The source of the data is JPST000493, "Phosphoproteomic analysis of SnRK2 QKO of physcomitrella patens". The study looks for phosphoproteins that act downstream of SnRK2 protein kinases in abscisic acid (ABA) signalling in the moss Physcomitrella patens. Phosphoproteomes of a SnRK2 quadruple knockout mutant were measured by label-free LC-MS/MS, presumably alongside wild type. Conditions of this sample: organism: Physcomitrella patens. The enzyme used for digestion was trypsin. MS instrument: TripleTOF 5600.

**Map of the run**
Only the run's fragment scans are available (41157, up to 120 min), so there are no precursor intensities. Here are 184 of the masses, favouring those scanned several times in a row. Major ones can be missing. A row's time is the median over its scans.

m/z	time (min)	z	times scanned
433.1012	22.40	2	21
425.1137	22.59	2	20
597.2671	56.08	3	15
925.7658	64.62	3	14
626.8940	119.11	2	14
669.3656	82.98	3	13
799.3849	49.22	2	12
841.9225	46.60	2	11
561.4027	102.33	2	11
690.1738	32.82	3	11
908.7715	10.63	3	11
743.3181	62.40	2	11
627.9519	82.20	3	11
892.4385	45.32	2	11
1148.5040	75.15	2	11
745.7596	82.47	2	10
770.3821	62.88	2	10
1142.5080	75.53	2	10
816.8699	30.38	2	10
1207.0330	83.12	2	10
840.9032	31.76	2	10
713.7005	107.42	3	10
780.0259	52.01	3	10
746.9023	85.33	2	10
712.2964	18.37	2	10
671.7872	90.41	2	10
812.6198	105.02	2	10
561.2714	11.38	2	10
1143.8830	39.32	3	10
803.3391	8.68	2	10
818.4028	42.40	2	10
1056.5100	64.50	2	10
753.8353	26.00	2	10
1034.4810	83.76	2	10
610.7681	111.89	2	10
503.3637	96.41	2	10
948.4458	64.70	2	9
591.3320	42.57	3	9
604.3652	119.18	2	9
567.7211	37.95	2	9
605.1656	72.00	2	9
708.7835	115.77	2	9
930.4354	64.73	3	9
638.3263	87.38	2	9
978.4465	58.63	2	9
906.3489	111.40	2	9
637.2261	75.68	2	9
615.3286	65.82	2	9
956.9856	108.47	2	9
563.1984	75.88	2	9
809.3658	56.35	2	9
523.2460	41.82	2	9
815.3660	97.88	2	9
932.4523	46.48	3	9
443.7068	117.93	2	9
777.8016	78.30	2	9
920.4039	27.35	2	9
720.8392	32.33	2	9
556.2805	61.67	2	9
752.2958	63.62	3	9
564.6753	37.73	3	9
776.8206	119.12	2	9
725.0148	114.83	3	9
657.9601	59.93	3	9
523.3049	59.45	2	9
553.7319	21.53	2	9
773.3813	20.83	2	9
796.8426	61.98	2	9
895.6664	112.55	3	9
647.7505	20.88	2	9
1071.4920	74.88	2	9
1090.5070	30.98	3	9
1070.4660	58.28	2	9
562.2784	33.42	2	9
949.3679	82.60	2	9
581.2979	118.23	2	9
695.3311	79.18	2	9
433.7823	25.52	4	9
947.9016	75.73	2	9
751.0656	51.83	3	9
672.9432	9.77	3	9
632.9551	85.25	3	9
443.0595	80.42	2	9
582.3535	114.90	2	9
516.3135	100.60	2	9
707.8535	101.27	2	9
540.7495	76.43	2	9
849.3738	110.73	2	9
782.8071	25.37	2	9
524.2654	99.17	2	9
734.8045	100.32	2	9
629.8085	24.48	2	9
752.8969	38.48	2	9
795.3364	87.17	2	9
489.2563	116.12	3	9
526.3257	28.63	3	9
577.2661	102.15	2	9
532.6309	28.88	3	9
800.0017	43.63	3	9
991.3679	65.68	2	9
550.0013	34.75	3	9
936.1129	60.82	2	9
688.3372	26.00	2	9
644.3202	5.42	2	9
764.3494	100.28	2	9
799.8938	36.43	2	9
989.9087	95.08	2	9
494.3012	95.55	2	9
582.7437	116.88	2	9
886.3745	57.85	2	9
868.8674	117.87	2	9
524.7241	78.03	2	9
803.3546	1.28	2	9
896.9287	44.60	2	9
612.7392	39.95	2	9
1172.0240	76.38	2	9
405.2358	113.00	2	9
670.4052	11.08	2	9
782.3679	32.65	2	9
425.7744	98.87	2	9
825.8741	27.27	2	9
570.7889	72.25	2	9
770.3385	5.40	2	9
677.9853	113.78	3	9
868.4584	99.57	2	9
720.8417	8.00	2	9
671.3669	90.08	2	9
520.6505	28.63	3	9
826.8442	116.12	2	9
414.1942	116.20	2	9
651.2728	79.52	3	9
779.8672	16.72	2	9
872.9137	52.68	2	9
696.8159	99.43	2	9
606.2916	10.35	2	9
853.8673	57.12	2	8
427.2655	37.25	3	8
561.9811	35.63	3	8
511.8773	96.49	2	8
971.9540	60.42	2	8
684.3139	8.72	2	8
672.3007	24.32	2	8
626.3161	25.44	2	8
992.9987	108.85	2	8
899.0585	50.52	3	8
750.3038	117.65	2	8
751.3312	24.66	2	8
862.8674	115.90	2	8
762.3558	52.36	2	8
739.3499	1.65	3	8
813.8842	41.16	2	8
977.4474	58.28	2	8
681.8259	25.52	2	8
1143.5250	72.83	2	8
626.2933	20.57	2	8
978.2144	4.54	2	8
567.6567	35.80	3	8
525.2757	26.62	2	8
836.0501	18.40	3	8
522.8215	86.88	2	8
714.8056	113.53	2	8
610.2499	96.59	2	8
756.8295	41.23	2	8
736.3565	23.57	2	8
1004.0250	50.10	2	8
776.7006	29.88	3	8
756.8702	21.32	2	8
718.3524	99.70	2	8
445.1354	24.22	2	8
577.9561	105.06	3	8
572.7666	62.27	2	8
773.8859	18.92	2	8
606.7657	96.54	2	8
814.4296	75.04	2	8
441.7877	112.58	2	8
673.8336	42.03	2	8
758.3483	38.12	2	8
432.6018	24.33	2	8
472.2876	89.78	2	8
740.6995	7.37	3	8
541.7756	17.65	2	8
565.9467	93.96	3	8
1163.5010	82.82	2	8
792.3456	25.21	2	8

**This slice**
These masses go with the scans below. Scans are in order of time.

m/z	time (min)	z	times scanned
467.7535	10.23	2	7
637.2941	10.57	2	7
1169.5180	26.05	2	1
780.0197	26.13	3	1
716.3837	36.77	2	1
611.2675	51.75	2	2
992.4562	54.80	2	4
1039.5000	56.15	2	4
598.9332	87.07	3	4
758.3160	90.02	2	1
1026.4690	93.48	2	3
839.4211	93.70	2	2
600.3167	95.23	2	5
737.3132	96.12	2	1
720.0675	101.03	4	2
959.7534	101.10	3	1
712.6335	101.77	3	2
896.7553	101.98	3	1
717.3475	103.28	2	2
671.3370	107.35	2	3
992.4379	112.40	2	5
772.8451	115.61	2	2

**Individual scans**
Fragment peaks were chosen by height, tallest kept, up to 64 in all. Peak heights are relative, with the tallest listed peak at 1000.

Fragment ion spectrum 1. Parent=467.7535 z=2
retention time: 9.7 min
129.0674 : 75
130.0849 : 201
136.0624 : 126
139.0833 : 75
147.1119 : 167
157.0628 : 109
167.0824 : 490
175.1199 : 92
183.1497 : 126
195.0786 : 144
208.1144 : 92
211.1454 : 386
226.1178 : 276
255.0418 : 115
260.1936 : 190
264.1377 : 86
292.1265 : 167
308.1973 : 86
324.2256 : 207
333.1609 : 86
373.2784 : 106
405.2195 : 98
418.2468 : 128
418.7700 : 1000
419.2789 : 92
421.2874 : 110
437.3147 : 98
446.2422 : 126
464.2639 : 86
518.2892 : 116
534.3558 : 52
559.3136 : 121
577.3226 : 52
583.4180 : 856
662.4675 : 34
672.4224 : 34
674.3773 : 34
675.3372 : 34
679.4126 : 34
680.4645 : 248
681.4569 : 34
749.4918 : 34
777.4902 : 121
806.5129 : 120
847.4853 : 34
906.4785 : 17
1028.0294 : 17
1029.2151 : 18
Rank 1: SS(ph)PPIILK
ID confidence: 0.70
Could also be: S(ph)SPPIILK (confidence 0.30)
Ion assignments, assuming the first: 130.08 (y1-NH3+); 147.11 (y1+); 157.06 (b2-H3PO4+); 255.04 (b2+); 260.19 (y2+); 308.20 (internal-PPI); 324.23 (internal-PII); 373.28 (y3+); 418.77 (p-H3PO4++); 577.32 (b6-H3PO4+); 583.42 (y5+); 680.46 (y6+); 749.49 (y7-H3PO4+); 847.49 (y7+)

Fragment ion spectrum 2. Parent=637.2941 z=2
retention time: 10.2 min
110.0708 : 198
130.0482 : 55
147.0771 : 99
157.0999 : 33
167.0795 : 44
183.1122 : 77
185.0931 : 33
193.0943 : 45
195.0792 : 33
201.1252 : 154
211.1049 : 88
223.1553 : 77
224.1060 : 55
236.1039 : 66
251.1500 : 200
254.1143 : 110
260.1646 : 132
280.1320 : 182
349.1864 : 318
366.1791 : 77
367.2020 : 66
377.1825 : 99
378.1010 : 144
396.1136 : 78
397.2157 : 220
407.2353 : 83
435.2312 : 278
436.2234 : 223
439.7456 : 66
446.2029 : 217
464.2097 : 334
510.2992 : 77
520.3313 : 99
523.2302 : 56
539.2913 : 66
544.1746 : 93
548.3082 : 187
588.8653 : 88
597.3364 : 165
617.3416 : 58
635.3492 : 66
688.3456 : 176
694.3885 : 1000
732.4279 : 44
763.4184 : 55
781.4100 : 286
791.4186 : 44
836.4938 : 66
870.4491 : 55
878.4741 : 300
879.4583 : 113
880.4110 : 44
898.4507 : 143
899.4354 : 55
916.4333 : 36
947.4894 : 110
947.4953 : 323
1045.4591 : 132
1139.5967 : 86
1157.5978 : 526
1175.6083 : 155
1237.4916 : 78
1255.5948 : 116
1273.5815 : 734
Rank 1: EVS(ph)PSPSLHIQ
ID confidence: 0.99
Ion assignments: 110.07 (immonium H); 130.05 (y1-NH3+); 147.08 (y1+); 201.13 (a2+); 211.10 (b2-H2O+); 260.16 (y2+); 378.10 (b3-H2O+); 396.11 (b3+); 397.22 (y3+); 435.23 (internal-PSLH); 439.75 (y8++); 510.30 (y4+); 523.23 (y9++); 597.34 (y5+); 694.39 (y6+); 763.42 (y7-H2O+); 781.41 (y7+); 878.47 (y8+); 947.50 (y9-H3PO4+); 1045.46 (y9+); 1273.58 (p+)

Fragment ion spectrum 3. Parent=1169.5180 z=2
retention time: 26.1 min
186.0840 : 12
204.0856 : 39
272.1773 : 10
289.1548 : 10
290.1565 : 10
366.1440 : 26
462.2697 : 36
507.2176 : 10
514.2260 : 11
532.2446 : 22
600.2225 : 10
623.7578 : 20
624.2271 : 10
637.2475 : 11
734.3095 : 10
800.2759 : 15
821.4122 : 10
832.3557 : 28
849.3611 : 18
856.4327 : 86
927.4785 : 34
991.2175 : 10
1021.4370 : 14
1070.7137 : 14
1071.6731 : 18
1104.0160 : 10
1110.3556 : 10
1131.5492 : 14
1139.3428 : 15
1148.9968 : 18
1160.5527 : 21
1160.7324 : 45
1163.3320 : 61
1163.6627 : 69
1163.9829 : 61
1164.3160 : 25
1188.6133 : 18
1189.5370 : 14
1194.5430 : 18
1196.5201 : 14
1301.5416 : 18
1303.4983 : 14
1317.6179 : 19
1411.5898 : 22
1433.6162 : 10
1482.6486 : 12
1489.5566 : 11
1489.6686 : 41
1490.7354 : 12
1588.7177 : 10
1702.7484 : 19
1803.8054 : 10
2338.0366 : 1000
Rank 1: YGQDATNVGDEGGFAPNIQDNR
ID confidence: 0.90
Ion assignments: 532.24 (y4+); 832.36 (b8-NH3+); 849.36 (b8+); 856.43 (y7+); 927.48 (y8+); 1021.44 (b10+); 1131.55 (y10+); 1317.62 (y12+); 1411.59 (b14+); 1489.67 (y14+); 1588.72 (y15+); 1702.75 (y16+); 1803.81 (y17+); 2338.04 (p+)

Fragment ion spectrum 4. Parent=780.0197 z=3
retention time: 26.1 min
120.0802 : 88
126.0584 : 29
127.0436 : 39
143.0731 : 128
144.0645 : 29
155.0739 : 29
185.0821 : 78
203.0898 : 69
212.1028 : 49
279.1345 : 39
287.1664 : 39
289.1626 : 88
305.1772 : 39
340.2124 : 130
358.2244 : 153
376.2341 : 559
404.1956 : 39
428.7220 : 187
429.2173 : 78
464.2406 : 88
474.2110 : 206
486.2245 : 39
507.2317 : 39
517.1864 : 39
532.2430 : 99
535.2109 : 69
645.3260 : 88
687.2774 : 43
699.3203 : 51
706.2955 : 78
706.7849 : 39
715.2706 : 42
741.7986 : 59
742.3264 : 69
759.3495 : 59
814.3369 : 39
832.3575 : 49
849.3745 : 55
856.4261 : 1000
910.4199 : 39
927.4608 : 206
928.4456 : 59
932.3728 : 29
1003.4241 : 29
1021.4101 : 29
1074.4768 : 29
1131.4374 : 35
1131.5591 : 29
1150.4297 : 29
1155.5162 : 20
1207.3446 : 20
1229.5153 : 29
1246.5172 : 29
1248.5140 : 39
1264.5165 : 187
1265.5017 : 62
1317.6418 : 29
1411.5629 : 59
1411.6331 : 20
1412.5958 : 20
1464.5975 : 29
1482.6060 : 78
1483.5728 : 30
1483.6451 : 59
Same neutral mass as scan 3, in a different charge state and at about the same time. Recurring here: scan 3's b8+, b14+, y4+, y7+, y8+, y10+ and y12+.
Rank 1: YGQDATNVGDEGGFAPNIQDNR
ID confidence: 0.99
Ion assignments: 120.08 (immonium F); 212.10 (internal-PN); 289.16 (y2+); 404.20 (y3+); 428.72 (y7++); 464.24 (y8++); 532.24 (y4+); 535.21 (b5+); 645.33 (y5+); 832.36 (b8-NH3+); 849.37 (b8+); 856.43 (y7+); 910.42 (y8-NH3+); 927.46 (y8+); 1003.42 (b10-H2O+); 1021.41 (b10+); 1131.56 (y10+); 1246.52 (b13-H2O+); 1264.52 (b13+); 1317.64 (y12+); 1411.56 (b14+); 1464.60 (b15-H2O+); 1482.61 (b15+)

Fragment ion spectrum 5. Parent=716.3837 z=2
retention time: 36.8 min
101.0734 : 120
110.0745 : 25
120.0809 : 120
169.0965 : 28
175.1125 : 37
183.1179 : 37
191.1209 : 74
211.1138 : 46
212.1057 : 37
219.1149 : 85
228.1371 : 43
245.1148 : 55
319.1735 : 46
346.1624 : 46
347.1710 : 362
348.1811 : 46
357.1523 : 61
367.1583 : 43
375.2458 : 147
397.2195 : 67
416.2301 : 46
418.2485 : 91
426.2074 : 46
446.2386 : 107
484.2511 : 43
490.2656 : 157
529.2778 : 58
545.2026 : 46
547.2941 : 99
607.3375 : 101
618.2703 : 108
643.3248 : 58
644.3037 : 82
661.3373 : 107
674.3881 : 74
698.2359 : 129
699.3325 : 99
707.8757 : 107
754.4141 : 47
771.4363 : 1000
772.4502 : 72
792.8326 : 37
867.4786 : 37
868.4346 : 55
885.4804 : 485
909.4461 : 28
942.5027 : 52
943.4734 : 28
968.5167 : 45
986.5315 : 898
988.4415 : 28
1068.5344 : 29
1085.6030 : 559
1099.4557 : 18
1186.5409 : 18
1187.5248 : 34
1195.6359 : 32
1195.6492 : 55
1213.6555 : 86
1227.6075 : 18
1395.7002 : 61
Rank 1: FAQVTNPAIDSLR
ID confidence: 0.99
Ion assignments: 120.08 (immonium F); 169.10 (internal-PA); 191.12 (a2+); 212.11 (internal-NP); 219.11 (b2+); 228.14 (internal-QV); 319.17 (a3+); 347.17 (b3+); 418.25 (a4+); 446.24 (b4+); 490.27 (y4+); 529.28 (b5-H2O+); 547.29 (b5+); 607.34 (y11++); 643.32 (b6-H2O+); 644.30 (b6-NH3+); 661.34 (b6+); 674.39 (y6+); 707.88 (p-NH3++); 754.41 (y7-NH3+); 771.44 (y7+); 867.48 (y8-H2O+); 885.48 (y8+); 942.50 (b9+); 968.52 (y9-H2O+); 986.53 (y9+); 1085.60 (y10+); 1195.65 (y11-H2O+); 1213.66 (y11+)

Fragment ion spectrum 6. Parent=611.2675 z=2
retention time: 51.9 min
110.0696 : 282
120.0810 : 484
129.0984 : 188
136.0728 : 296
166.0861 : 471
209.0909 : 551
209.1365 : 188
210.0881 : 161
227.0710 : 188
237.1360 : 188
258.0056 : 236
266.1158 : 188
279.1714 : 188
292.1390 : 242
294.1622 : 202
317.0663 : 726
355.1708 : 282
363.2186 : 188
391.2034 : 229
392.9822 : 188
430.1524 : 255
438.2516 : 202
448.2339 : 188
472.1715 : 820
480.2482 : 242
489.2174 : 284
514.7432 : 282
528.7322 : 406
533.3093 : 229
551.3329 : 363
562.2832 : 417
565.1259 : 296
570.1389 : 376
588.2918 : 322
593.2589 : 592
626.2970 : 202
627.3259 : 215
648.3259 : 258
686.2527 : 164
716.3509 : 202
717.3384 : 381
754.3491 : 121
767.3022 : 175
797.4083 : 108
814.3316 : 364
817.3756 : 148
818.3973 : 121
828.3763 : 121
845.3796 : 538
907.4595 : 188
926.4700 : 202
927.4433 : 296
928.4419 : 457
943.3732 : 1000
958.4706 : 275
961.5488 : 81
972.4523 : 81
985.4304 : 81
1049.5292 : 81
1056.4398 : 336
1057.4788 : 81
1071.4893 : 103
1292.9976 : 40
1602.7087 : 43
Rank 1: GAS(ph)PGHVQELF
ID confidence: 0.99
Ion assignments: 110.07 (immonium H); 120.08 (immonium F); 166.09 (y1+); 279.17 (y2+); 292.14 (internal-PGH); 489.22 (b6-H3PO4+); 528.73 (b10++); 562.28 (p-H3PO4++); 588.29 (b7-H3PO4+); 686.25 (b7+); 716.35 (b8-H3PO4+); 814.33 (b8+); 845.38 (b9-H3PO4+); 926.47 (y8+); 943.37 (b9+); 958.47 (b10-H3PO4+); 1056.44 (b10+)

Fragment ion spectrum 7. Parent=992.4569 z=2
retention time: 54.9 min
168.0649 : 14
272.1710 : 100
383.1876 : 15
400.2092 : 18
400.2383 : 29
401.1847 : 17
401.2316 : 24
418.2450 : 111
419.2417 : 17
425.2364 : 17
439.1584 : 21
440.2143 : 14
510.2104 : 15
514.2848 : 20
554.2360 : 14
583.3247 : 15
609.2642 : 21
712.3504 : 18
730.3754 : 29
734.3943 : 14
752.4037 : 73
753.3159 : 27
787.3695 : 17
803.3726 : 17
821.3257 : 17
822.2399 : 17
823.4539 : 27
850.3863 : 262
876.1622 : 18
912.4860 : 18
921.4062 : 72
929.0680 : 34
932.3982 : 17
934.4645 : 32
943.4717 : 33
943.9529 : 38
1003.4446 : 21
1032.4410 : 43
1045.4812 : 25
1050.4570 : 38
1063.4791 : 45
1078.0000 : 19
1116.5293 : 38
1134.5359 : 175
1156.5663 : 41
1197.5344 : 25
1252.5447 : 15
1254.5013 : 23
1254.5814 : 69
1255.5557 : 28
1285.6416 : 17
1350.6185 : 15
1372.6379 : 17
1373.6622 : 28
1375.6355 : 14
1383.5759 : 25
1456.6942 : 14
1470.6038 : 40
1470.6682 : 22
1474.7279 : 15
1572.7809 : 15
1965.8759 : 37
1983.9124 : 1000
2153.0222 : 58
Rank 1: LSIAESEGFEAPGSVAS(ph)PR
ID confidence: 0.98
Ion assignments: 272.17 (y2+); 510.21 (y4+); 514.28 (b5+); 609.26 (y5+); 712.35 (b7-H2O+); 730.38 (b7+); 752.40 (y8-H3PO4+); 753.32 (y7+); 787.37 (b8+); 823.45 (y9-H3PO4+); 850.39 (y8+); 921.41 (y9+); 934.46 (b9+); 943.47 (p-H3PO4++); 1032.44 (y10-H2O+); 1045.48 (b10-H2O+); 1050.46 (y10+); 1063.48 (b10+); 1116.53 (b11-H2O+); 1134.54 (b11+); 1156.57 (y12-H3PO4+); 1197.53 (y11+); 1285.64 (y13-H3PO4+); 1372.64 (y14-H3PO4+); 1375.64 (b14+); 1383.58 (y13+); 1456.69 (b15-H2O+); 1470.60 (y14+); 1474.73 (b15+)

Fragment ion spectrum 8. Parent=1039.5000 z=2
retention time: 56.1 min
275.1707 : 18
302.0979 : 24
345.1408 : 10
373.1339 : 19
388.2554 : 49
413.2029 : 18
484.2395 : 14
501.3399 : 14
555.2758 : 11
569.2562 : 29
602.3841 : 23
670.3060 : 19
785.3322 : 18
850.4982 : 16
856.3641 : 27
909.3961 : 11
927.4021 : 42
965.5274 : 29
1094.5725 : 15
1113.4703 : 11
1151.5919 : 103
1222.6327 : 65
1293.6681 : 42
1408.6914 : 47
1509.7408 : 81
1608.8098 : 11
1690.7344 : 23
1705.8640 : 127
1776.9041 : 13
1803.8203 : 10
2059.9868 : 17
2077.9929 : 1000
Rank 1: GEDAPVTDAAGEDTFTIIQK
ID confidence: 0.99
Ion assignments: 275.17 (y2+); 302.10 (b3+); 345.14 (a4+); 373.13 (b4+); 388.26 (y3+); 413.20 (internal-PVTD); 484.24 (internal-PVTDA); 501.34 (y4+); 555.28 (internal-PVTDAA); 569.26 (b6+); 602.38 (y5+); 670.31 (b7+); 785.33 (b8+); 850.50 (y7+); 856.36 (b9+); 909.40 (b10-H2O+); 927.40 (b10+); 965.53 (y8+); 1094.57 (y9+); 1113.47 (b12+); 1151.59 (y10+); 1222.63 (y11+); 1293.67 (y12+); 1408.69 (y13+); 1509.74 (y14+); 1608.81 (y15+); 1690.73 (b17+); 1705.86 (y16+); 1776.90 (y17+); 1803.82 (b18+); 2077.99 (p+)

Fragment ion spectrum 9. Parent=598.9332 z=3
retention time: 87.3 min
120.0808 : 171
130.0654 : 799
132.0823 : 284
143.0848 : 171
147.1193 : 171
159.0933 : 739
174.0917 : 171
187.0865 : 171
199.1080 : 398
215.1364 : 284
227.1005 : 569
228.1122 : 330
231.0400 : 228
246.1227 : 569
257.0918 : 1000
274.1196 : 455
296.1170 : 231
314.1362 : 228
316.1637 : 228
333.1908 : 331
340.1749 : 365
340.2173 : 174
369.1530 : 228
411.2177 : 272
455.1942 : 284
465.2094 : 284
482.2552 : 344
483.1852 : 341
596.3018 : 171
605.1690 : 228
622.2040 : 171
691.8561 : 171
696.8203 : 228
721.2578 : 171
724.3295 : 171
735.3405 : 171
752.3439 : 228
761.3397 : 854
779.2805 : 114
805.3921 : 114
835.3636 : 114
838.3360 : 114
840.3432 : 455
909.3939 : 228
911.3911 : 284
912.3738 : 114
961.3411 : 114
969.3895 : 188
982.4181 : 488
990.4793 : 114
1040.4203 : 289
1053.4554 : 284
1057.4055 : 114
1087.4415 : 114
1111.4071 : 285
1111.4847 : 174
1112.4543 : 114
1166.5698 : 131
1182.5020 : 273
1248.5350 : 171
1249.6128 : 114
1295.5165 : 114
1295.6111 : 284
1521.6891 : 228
Rank 1: WSPELAAAC(gsh)EVWK
ID confidence: 0.35
Ion assignments: 159.09 (immonium W); 246.12 (a2+); 274.12 (b2+); 314.14 (internal-SPE); 316.16 (y2-NH3+); 333.19 (y2+); 752.34 (y11-H2O++); 761.34 (y11++); 969.39 (y5+); 1040.42 (y6+); 1182.50 (y8+); 1521.69 (y11+)

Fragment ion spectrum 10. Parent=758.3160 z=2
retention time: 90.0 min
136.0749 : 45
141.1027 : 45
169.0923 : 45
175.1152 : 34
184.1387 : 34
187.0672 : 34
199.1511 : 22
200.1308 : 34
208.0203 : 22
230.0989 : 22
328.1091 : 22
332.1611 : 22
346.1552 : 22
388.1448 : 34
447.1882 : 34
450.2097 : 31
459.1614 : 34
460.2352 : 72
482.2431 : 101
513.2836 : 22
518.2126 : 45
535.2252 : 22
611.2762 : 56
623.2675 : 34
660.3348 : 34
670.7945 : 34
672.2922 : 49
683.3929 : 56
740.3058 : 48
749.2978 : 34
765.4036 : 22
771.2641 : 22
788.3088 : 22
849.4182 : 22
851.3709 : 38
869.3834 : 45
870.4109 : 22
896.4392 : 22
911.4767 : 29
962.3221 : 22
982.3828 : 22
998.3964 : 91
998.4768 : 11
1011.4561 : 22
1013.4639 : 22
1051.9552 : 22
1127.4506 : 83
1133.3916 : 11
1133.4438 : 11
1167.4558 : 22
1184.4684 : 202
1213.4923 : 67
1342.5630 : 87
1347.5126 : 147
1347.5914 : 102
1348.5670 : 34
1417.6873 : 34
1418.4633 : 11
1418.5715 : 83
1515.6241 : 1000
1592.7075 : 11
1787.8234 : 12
Rank 1: PAYGEEEEESGYR
ID confidence: 0.99
Ion assignments: 136.07 (immonium Y); 141.10 (a2+); 332.16 (b3+); 482.24 (y4+); 611.28 (y5+); 749.30 (p-H2O++); 998.40 (y8+); 1127.45 (y9+); 1167.46 (y10-NH3+); 1184.47 (y10+); 1347.51 (y11+); 1418.57 (y12+); 1515.62 (p+)

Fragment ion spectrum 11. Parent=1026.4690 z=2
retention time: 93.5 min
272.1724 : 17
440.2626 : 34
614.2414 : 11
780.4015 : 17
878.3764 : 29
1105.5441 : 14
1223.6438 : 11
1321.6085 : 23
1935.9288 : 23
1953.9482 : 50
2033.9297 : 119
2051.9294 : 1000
Rank 1: EDSSAAAVTDVKPSSS(ph)PAPR
ID confidence: 0.60
Could also be: EDSSAAAVTDVKPSS(ph)SPAPR (confidence 0.15); EDSSAAAVTDVKPS(ph)SSPAPR (confidence 0.15)
Ion assignments, assuming the first: 272.17 (y2+); 440.26 (y4+); 614.24 (b7-H2O+); 780.40 (y8-H3PO4+); 878.38 (y8+); 1105.54 (y10+); 1223.64 (y12-H3PO4+); 1321.61 (y12+); 2051.93 (p+)

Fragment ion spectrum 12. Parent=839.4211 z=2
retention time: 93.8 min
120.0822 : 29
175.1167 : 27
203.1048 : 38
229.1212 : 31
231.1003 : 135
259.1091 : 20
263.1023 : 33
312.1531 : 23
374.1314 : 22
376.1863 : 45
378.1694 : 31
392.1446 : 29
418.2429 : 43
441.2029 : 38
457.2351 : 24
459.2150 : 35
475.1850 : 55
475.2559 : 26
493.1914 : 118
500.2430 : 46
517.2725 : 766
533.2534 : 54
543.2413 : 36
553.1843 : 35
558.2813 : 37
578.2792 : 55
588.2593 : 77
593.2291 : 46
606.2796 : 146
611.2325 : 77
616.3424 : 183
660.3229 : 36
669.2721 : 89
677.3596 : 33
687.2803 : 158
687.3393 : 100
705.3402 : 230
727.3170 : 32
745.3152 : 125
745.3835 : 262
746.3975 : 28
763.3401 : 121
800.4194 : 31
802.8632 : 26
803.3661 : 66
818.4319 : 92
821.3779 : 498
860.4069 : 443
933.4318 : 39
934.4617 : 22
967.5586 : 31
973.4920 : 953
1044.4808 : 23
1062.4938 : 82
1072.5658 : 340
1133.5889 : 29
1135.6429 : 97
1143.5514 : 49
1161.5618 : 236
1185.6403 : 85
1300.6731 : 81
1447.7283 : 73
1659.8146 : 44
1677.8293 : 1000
Rank 1: TEFDLVLDEVPSSAR
ID confidence: 0.99
Ion assignments: 120.08 (immonium F); 175.12 (y1+); 203.10 (a2+); 231.10 (b2+); 263.10 (internal-FD); 374.13 (internal-EFD-H2O); 376.19 (internal-FDL); 378.17 (b3+); 392.14 (internal-EFD); 475.19 (b4-H2O+); 475.26 (internal-FDLV); 493.19 (b4+); 500.24 (y5-NH3+); 517.27 (y5+); 578.28 (a5+); 588.26 (b5-H2O+); 606.28 (b5+); 616.34 (y6+); 687.34 (b6-H2O+); 705.34 (b6+); 745.38 (y7+); 800.42 (b7-H2O+); 818.43 (b7+); 860.41 (y8+); 973.49 (y9+); 1044.48 (b9-H2O+); 1062.49 (b9+); 1072.57 (y10+); 1143.55 (b10-H2O+); 1161.56 (b10+); 1185.64 (y11+); 1300.67 (y12+); 1447.73 (y13+); 1677.83 (p+)

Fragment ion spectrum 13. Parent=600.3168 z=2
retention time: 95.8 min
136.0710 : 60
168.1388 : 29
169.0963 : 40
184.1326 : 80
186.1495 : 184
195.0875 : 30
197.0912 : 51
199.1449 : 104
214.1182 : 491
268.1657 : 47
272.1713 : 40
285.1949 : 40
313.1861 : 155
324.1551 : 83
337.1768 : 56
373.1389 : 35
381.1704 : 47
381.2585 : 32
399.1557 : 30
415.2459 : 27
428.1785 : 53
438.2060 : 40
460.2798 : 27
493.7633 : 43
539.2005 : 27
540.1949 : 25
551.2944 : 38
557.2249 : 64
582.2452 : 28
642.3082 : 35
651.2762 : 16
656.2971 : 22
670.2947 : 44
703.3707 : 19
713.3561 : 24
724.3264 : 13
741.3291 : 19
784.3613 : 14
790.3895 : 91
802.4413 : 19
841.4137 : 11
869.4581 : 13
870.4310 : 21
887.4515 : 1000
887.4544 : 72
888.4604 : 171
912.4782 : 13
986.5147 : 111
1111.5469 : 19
Rank 1: VNVPSNEELAK
ID confidence: 0.99
Ion assignments: 197.09 (b2-NH3+); 214.12 (b2+); 285.19 (a3+); 313.19 (b3+); 373.14 (internal-NEE); 428.18 (internal-PSNE); 460.28 (y4+); 493.76 (y9++); 557.22 (internal-PSNEE); 703.37 (y6+); 790.39 (y7+); 870.43 (y8-NH3+); 887.45 (y8+); 888.46 (y8+ iso1); 986.51 (y9+)

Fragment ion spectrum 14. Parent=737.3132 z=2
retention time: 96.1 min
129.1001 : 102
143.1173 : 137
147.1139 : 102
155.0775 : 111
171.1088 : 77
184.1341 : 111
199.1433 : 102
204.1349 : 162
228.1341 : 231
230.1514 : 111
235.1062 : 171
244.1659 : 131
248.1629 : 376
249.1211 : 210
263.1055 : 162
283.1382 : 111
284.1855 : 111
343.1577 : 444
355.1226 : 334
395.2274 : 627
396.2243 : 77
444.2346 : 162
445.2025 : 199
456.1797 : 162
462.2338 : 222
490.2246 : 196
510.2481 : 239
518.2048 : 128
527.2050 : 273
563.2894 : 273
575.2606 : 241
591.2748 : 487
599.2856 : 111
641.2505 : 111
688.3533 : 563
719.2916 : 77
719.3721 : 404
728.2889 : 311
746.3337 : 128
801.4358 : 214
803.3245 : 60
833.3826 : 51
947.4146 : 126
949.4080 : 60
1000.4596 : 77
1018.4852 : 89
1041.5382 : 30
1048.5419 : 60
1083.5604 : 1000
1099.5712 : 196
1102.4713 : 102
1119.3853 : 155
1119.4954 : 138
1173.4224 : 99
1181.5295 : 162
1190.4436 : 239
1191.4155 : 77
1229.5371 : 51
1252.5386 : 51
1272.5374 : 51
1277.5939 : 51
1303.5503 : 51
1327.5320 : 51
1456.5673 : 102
Rank 1: GILAM(ox)DESNATC(triox)GK
ID confidence: 0.90
Ion assignments: 143.12 (a2+); 147.11 (y1+); 204.13 (y2+); 355.12 (y3+); 456.18 (y4+); 527.21 (y5+); 599.29 (b6-H2O+); 641.25 (y6+); 728.29 (y7+); 746.33 (b7+); 833.38 (b8+); 947.41 (b9+); 1000.46 (b10-H2O+); 1102.47 (b11-NH3+); 1119.39 (y10+); 1119.50 (b11+); 1173.42 (y11-NH3+); 1190.44 (y11+); 1327.53 (b13+)

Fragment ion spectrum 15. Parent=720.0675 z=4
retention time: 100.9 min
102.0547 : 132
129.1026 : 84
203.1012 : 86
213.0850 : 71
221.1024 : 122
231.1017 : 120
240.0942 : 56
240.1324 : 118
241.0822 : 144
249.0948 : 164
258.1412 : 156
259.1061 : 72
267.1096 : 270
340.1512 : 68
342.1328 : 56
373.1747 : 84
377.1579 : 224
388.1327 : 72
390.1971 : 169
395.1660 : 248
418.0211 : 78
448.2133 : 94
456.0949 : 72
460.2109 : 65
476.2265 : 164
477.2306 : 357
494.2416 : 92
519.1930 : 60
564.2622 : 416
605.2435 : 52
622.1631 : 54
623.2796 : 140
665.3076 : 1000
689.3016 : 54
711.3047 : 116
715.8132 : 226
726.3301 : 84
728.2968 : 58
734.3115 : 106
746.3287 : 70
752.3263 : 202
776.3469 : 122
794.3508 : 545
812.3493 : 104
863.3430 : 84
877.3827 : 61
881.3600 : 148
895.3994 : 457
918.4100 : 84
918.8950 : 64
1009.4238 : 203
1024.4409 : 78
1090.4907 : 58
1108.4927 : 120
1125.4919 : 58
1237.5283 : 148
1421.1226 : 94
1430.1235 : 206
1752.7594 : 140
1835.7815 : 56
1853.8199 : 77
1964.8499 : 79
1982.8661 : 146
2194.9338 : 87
Rank 1: EHQVEEEQVEKEEETETETSSNEK
ID confidence: 0.99
Ion assignments: 102.05 (a1+); 129.10 (y1-H2O+); 249.09 (b2-H2O+); 258.14 (y2-H2O+); 267.11 (b2+); 373.17 (y3-NH3+); 377.16 (b3-H2O+); 388.13 (internal-EEE); 390.20 (y3+); 395.17 (b3+); 460.21 (y4-NH3+); 476.23 (b4-H2O+); 477.23 (y4+); 494.24 (b4+); 564.26 (y5+); 623.28 (b5+); 665.31 (y6+); 715.81 (p-NH3++++); 734.31 (b6-H2O+); 752.33 (b6+); 776.35 (y7-H2O+); 794.35 (y7+); 812.35 (b13++); 863.34 (b7-H2O+); 877.38 (y8-H2O+); 881.36 (b7+); 895.40 (y8+); 918.41 (b15-H2O++); 918.90 (b15-NH3++); 1009.42 (b8+); 1024.44 (y9+); 1090.49 (b9-H2O+); 1108.49 (b9+); 1125.49 (y10+); 1237.53 (b10+); 1752.76 (b14+); 1835.78 (b15-H2O+); 1853.82 (b15+); 1964.85 (b16-H2O+); 1982.87 (b16+); 2194.93 (b18-H2O+)

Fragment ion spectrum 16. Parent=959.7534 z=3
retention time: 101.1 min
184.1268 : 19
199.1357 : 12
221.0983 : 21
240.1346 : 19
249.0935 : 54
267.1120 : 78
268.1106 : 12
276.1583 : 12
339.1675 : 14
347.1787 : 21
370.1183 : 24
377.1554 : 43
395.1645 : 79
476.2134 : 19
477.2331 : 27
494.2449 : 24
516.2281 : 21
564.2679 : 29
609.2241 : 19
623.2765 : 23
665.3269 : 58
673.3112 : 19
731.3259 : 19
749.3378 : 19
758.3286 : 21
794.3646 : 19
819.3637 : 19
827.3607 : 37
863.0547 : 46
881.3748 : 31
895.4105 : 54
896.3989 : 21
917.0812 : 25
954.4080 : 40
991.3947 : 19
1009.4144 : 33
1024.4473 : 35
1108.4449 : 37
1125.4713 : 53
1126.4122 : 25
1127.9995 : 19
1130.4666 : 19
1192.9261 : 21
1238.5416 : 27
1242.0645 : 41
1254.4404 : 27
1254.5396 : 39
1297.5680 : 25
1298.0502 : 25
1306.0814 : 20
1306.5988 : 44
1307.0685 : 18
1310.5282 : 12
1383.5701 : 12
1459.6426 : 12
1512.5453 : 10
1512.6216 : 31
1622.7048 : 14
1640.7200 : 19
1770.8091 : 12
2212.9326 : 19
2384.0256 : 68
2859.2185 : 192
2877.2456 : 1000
Same neutral mass as scan 15, in a different charge state and at about the same time. The peaks in common include that scan's b7+, b8+, y4+, y5+, y7+, y8+, y9+ and y10+.
Rank 1: EHQVEEEQVEKEEETETETSSNEK
ID confidence: 0.99
Ion assignments: 249.09 (b2-H2O+); 267.11 (b2+); 276.16 (y2+); 377.16 (b3-H2O+); 395.16 (b3+); 477.23 (y4+); 494.24 (b4+); 564.27 (y5+); 623.28 (b5+); 665.33 (y6+); 794.36 (y7+); 881.37 (b7+); 895.41 (y8+); 991.39 (b8-H2O+); 1009.41 (b8+); 1024.45 (y9+); 1108.44 (y10-NH3+); 1125.47 (y10+); 1128.00 (y19++); 1242.06 (y21++); 1254.54 (y11+); 1297.57 (y22-NH3++); 1306.08 (y22++); 1383.57 (y12+); 1512.62 (y13+); 1622.70 (y14-H2O+); 1640.72 (y14+); 2212.93 (b18+); 2384.03 (y20+); 2877.25 (p+)

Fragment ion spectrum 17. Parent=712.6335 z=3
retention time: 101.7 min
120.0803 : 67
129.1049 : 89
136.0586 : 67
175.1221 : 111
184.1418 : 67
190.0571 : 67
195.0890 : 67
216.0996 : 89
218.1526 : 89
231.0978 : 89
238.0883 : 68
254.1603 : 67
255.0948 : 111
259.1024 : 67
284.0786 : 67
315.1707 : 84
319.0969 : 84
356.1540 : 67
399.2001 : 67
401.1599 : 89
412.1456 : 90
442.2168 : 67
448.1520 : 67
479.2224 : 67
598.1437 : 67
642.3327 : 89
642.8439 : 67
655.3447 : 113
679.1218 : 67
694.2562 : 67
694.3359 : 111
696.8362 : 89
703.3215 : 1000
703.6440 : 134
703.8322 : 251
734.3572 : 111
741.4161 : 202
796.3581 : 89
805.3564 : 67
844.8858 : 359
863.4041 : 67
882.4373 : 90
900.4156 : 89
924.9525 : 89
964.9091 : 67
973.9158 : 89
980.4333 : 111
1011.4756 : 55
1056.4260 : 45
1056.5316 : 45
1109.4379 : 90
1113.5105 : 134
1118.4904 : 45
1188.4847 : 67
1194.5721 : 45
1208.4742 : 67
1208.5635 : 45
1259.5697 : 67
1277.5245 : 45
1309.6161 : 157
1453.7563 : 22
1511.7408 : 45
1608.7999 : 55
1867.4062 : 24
Rank 1: (ac)-M(ox)EEPTT(ph)PVGHNASTSHFR
ID confidence: 0.95
Ion assignments: 120.08 (immonium F); 175.12 (y1+); 319.10 (b2+); 442.22 (y3-NH3+); 696.84 (y13-H3PO4++); 734.36 (y6+); 796.36 (y14++); 844.89 (y15++); 924.95 (y17-H3PO4++); 964.91 (y17-H2O++); 973.92 (y17++); 1113.51 (y10+); 1194.57 (y11-H2O+); 1309.62 (y12+)

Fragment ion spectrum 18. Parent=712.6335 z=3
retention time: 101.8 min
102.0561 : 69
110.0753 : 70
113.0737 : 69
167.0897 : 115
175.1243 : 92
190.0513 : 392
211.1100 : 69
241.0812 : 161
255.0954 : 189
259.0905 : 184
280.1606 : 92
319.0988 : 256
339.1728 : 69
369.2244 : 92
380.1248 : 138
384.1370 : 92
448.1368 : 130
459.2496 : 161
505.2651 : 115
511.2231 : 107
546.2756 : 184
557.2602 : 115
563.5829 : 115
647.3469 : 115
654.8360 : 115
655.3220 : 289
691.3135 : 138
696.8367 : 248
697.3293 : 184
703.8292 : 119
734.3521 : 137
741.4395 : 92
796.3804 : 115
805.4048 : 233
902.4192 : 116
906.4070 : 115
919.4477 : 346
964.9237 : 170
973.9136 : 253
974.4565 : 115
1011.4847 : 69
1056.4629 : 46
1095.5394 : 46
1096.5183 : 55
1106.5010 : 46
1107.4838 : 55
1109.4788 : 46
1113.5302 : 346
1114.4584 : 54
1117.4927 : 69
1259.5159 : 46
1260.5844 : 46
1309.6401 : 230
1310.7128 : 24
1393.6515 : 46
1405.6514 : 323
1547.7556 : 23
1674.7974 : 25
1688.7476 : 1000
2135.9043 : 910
Same precursor as scan 17 and at about the same time. Shared peaks include that scan's b2+, y6+, y10+, y12+ and y17++.
Rank 1: (ac)-M(ox)EEPTT(ph)PVGHNASTSHFR
ID confidence: 0.98
Ion assignments: 102.06 (immonium E); 190.05 (b1+); 241.08 (internal-EE-H2O); 255.10 (b2-CH4SO+); 259.09 (internal-EE); 319.10 (b2+); 384.14 (b3-CH4SO+); 448.14 (b3+); 459.25 (y3+); 546.28 (y4+); 557.26 (y10++); 655.32 (y12++); 696.84 (y13-H3PO4++); 734.35 (y6+); 805.40 (y7+); 902.42 (y8-NH3+); 919.45 (y8+); 964.92 (y17-H2O++); 973.91 (y17++); 1113.53 (y10+); 1309.64 (y12+); 1688.75 (y15+)

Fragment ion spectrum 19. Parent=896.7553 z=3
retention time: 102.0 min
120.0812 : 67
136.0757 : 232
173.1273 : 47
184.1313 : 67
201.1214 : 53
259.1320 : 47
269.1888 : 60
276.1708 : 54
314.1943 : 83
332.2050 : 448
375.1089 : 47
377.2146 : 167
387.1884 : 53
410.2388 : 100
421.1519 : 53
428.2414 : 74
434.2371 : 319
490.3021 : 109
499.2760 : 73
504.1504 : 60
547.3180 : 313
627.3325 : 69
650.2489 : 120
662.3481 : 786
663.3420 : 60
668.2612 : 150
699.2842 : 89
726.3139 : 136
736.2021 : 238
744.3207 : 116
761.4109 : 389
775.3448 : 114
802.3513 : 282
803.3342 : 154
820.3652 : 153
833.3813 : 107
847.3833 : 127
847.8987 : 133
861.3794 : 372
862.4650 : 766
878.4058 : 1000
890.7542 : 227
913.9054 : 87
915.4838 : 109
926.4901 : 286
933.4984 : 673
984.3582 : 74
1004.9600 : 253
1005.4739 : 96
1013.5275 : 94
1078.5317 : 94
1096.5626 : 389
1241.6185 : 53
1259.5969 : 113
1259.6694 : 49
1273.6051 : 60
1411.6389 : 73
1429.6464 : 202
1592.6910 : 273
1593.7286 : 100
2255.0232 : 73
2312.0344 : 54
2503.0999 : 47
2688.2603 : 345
Rank 1: SIVGAAQDAISGDDEYYATVDLGTTR
ID confidence: 0.99
Ion assignments: 136.08 (immonium Y); 173.13 (a2+); 201.12 (b2+); 276.17 (y2+); 377.21 (y3+); 387.19 (internal-DAIS); 410.24 (b5-H2O+); 434.24 (y4+); 547.32 (y5+); 662.35 (y6+); 761.41 (y7+); 862.47 (y8+); 890.75 (p-H2O+++); 915.48 (y9-H2O+); 926.49 (b10+); 933.50 (y9+); 1013.53 (b11+); 1078.53 (y10-H2O+); 1096.56 (y10+); 1241.62 (y11-H2O+); 1411.64 (b15-H2O+); 1429.65 (b15+); 1592.69 (b16+); 2255.02 (b22+); 2312.03 (b23+); 2688.26 (p+)

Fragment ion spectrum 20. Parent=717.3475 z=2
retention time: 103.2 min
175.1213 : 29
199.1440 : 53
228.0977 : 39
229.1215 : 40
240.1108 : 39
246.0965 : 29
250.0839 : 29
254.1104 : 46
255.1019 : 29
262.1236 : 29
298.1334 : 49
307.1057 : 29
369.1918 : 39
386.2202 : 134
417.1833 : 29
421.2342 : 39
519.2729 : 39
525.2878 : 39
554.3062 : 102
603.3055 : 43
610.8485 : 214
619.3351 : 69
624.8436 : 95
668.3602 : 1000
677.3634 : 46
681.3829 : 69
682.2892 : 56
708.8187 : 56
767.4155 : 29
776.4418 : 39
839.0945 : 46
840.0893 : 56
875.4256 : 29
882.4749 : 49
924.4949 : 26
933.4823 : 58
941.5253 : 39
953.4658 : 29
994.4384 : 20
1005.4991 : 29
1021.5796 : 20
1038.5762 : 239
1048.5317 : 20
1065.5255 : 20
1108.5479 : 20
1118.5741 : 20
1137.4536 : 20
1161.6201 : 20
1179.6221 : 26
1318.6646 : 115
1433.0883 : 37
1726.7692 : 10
Rank 1: DLS(ph)PSGVGVRPNR
ID confidence: 0.85
Ion assignments: 175.12 (y1+); 229.12 (b2+); 369.19 (y3-NH3+); 386.22 (y3+); 525.29 (y4-NH3+); 554.31 (y11-H3PO4++); 603.31 (y11++); 610.85 (y12-H3PO4++); 668.36 (p-H3PO4++); 681.38 (y6-NH3+); 924.49 (y9-NH3+); 941.53 (y9+); 1021.58 (y10-NH3+); 1038.58 (y10+); 1161.62 (b12-H3PO4+); 1318.66 (y12+)

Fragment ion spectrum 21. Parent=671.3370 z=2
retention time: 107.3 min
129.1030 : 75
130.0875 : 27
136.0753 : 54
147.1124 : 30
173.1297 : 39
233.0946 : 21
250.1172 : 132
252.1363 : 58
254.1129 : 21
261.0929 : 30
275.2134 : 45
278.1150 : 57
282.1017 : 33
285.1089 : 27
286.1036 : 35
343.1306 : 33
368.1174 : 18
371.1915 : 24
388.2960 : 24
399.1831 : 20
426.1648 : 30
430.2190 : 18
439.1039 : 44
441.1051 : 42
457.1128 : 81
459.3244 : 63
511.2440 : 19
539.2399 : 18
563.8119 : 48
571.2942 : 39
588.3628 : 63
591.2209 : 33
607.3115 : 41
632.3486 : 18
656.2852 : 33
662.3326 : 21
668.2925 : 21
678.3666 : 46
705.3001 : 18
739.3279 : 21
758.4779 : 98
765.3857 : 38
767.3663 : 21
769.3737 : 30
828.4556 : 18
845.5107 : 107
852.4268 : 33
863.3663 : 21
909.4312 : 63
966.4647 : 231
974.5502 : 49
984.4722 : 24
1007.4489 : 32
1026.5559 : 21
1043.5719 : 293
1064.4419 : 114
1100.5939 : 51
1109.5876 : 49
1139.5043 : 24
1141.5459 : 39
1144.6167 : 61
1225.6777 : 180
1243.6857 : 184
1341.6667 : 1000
Rank 1: VTS(ph)ESGLEALKK
ID confidence: 0.95
Ion assignments: 129.10 (y1-H2O+); 130.09 (y1-NH3+); 147.11 (y1+); 173.13 (a2+); 368.12 (b3+); 371.19 (internal-GLEA); 388.30 (y3+); 399.18 (b4-H3PO4+); 459.32 (y4+); 588.36 (y5+); 662.33 (p-H2O++); 758.48 (y7+); 845.51 (y8+); 974.55 (y9+); 1043.57 (y10-H3PO4+); 1141.55 (y10+); 1144.62 (y11-H3PO4+); 1341.67 (p+)

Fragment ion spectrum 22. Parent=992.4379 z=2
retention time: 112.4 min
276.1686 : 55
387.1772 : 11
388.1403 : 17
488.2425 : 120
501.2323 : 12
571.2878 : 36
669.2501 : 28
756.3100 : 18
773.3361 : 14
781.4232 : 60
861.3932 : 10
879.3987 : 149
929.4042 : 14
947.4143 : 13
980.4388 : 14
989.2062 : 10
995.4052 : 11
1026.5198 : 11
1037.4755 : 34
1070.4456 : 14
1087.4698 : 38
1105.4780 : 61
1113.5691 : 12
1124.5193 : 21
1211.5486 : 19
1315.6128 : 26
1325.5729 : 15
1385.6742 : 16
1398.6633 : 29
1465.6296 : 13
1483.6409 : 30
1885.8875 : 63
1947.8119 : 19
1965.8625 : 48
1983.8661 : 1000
Rank 1: NSGELGTNSSGTPLT(ph)PDTR
ID confidence: 0.99
Ion assignments: 276.17 (y2+); 388.14 (b4+); 488.24 (y4+); 501.23 (b5+); 571.29 (y5-H3PO4+); 669.25 (y5+); 756.31 (b8-NH3+); 773.34 (b8+); 781.42 (y7-H3PO4+); 861.39 (y7-H2O+); 879.40 (y7+); 929.40 (b10-H2O+); 947.41 (b10+); 980.44 (y8+); 1026.52 (y10-H3PO4+); 1037.48 (y9+); 1087.47 (b12-H2O+); 1105.48 (b12+); 1113.57 (y11-H3PO4+); 1124.52 (y10+); 1211.55 (y11+); 1315.61 (b14+); 1325.57 (y12+); 1385.67 (y14-H3PO4+); 1398.66 (b15-H3PO4+); 1465.63 (y14-H2O+); 1483.64 (y14+); 1983.87 (p+)

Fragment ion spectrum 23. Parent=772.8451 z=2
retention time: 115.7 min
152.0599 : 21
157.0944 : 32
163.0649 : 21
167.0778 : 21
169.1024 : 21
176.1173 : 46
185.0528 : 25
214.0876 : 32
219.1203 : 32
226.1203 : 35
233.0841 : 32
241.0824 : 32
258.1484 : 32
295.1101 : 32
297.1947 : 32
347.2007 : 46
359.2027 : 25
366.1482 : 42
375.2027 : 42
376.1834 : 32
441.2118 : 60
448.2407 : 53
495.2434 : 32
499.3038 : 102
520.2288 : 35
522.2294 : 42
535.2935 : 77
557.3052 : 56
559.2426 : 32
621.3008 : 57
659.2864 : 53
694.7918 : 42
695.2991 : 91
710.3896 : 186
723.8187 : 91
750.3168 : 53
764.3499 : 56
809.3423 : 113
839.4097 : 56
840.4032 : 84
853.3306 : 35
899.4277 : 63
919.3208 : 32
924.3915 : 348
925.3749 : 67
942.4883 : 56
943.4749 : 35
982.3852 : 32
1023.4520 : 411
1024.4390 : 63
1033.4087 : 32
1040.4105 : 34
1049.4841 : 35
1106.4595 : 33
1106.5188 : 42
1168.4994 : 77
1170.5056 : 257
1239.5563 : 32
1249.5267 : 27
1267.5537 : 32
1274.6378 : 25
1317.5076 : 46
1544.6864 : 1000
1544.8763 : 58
Rank 1: GVAFM(ox)VDNC(cam)STTAR
ID confidence: 0.99
Ion assignments: 157.09 (b2+); 347.20 (y3+); 366.15 (internal-AFM(ox)); 375.20 (b4+); 522.23 (b5+); 535.29 (y5+); 557.31 (b6-CH4SO+); 621.30 (b6+); 659.29 (y11++); 694.79 (y12++); 809.34 (y7+); 924.39 (y8+); 1023.45 (y9+); 1170.51 (y10+); 1544.69 (p+)

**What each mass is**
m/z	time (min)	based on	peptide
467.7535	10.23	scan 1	SS(ph)PPIILK (site uncertain)
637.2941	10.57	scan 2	EVS(ph)PSPSLHIQ
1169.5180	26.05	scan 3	YGQDATNVGDEGGFAPNIQDNR
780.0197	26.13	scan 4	YGQDATNVGDEGGFAPNIQDNR
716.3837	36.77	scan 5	FAQVTNPAIDSLR
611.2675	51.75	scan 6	GAS(ph)PGHVQELF
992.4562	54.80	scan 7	LSIAESEGFEAPGSVAS(ph)PR
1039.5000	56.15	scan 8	GEDAPVTDAAGEDTFTIIQK
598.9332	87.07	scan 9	WSPELAAAC(gsh)EVWK (only a guess)
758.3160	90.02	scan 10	PAYGEEEEESGYR
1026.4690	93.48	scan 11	EDSSAAAVTDVKPSSS(ph)PAPR (site uncertain)
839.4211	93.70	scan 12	TEFDLVLDEVPSSAR
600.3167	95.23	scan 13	VNVPSNEELAK
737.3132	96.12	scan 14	GILAM(ox)DESNATC(triox)GK
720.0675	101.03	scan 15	EHQVEEEQVEKEEETETETSSNEK
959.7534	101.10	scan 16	EHQVEEEQVEKEEETETETSSNEK
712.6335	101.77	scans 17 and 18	(ac)-M(ox)EEPTT(ph)PVGHNASTSHFR
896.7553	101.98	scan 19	SIVGAAQDAISGDDEYYATVDLGTTR
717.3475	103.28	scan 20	DLS(ph)PSGVGVRPNR
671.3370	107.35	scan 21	VTS(ph)ESGLEALKK
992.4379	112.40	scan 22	NSGELGTNSSGTPLT(ph)PDTR
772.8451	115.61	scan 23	GVAFM(ox)VDNC(cam)STTAR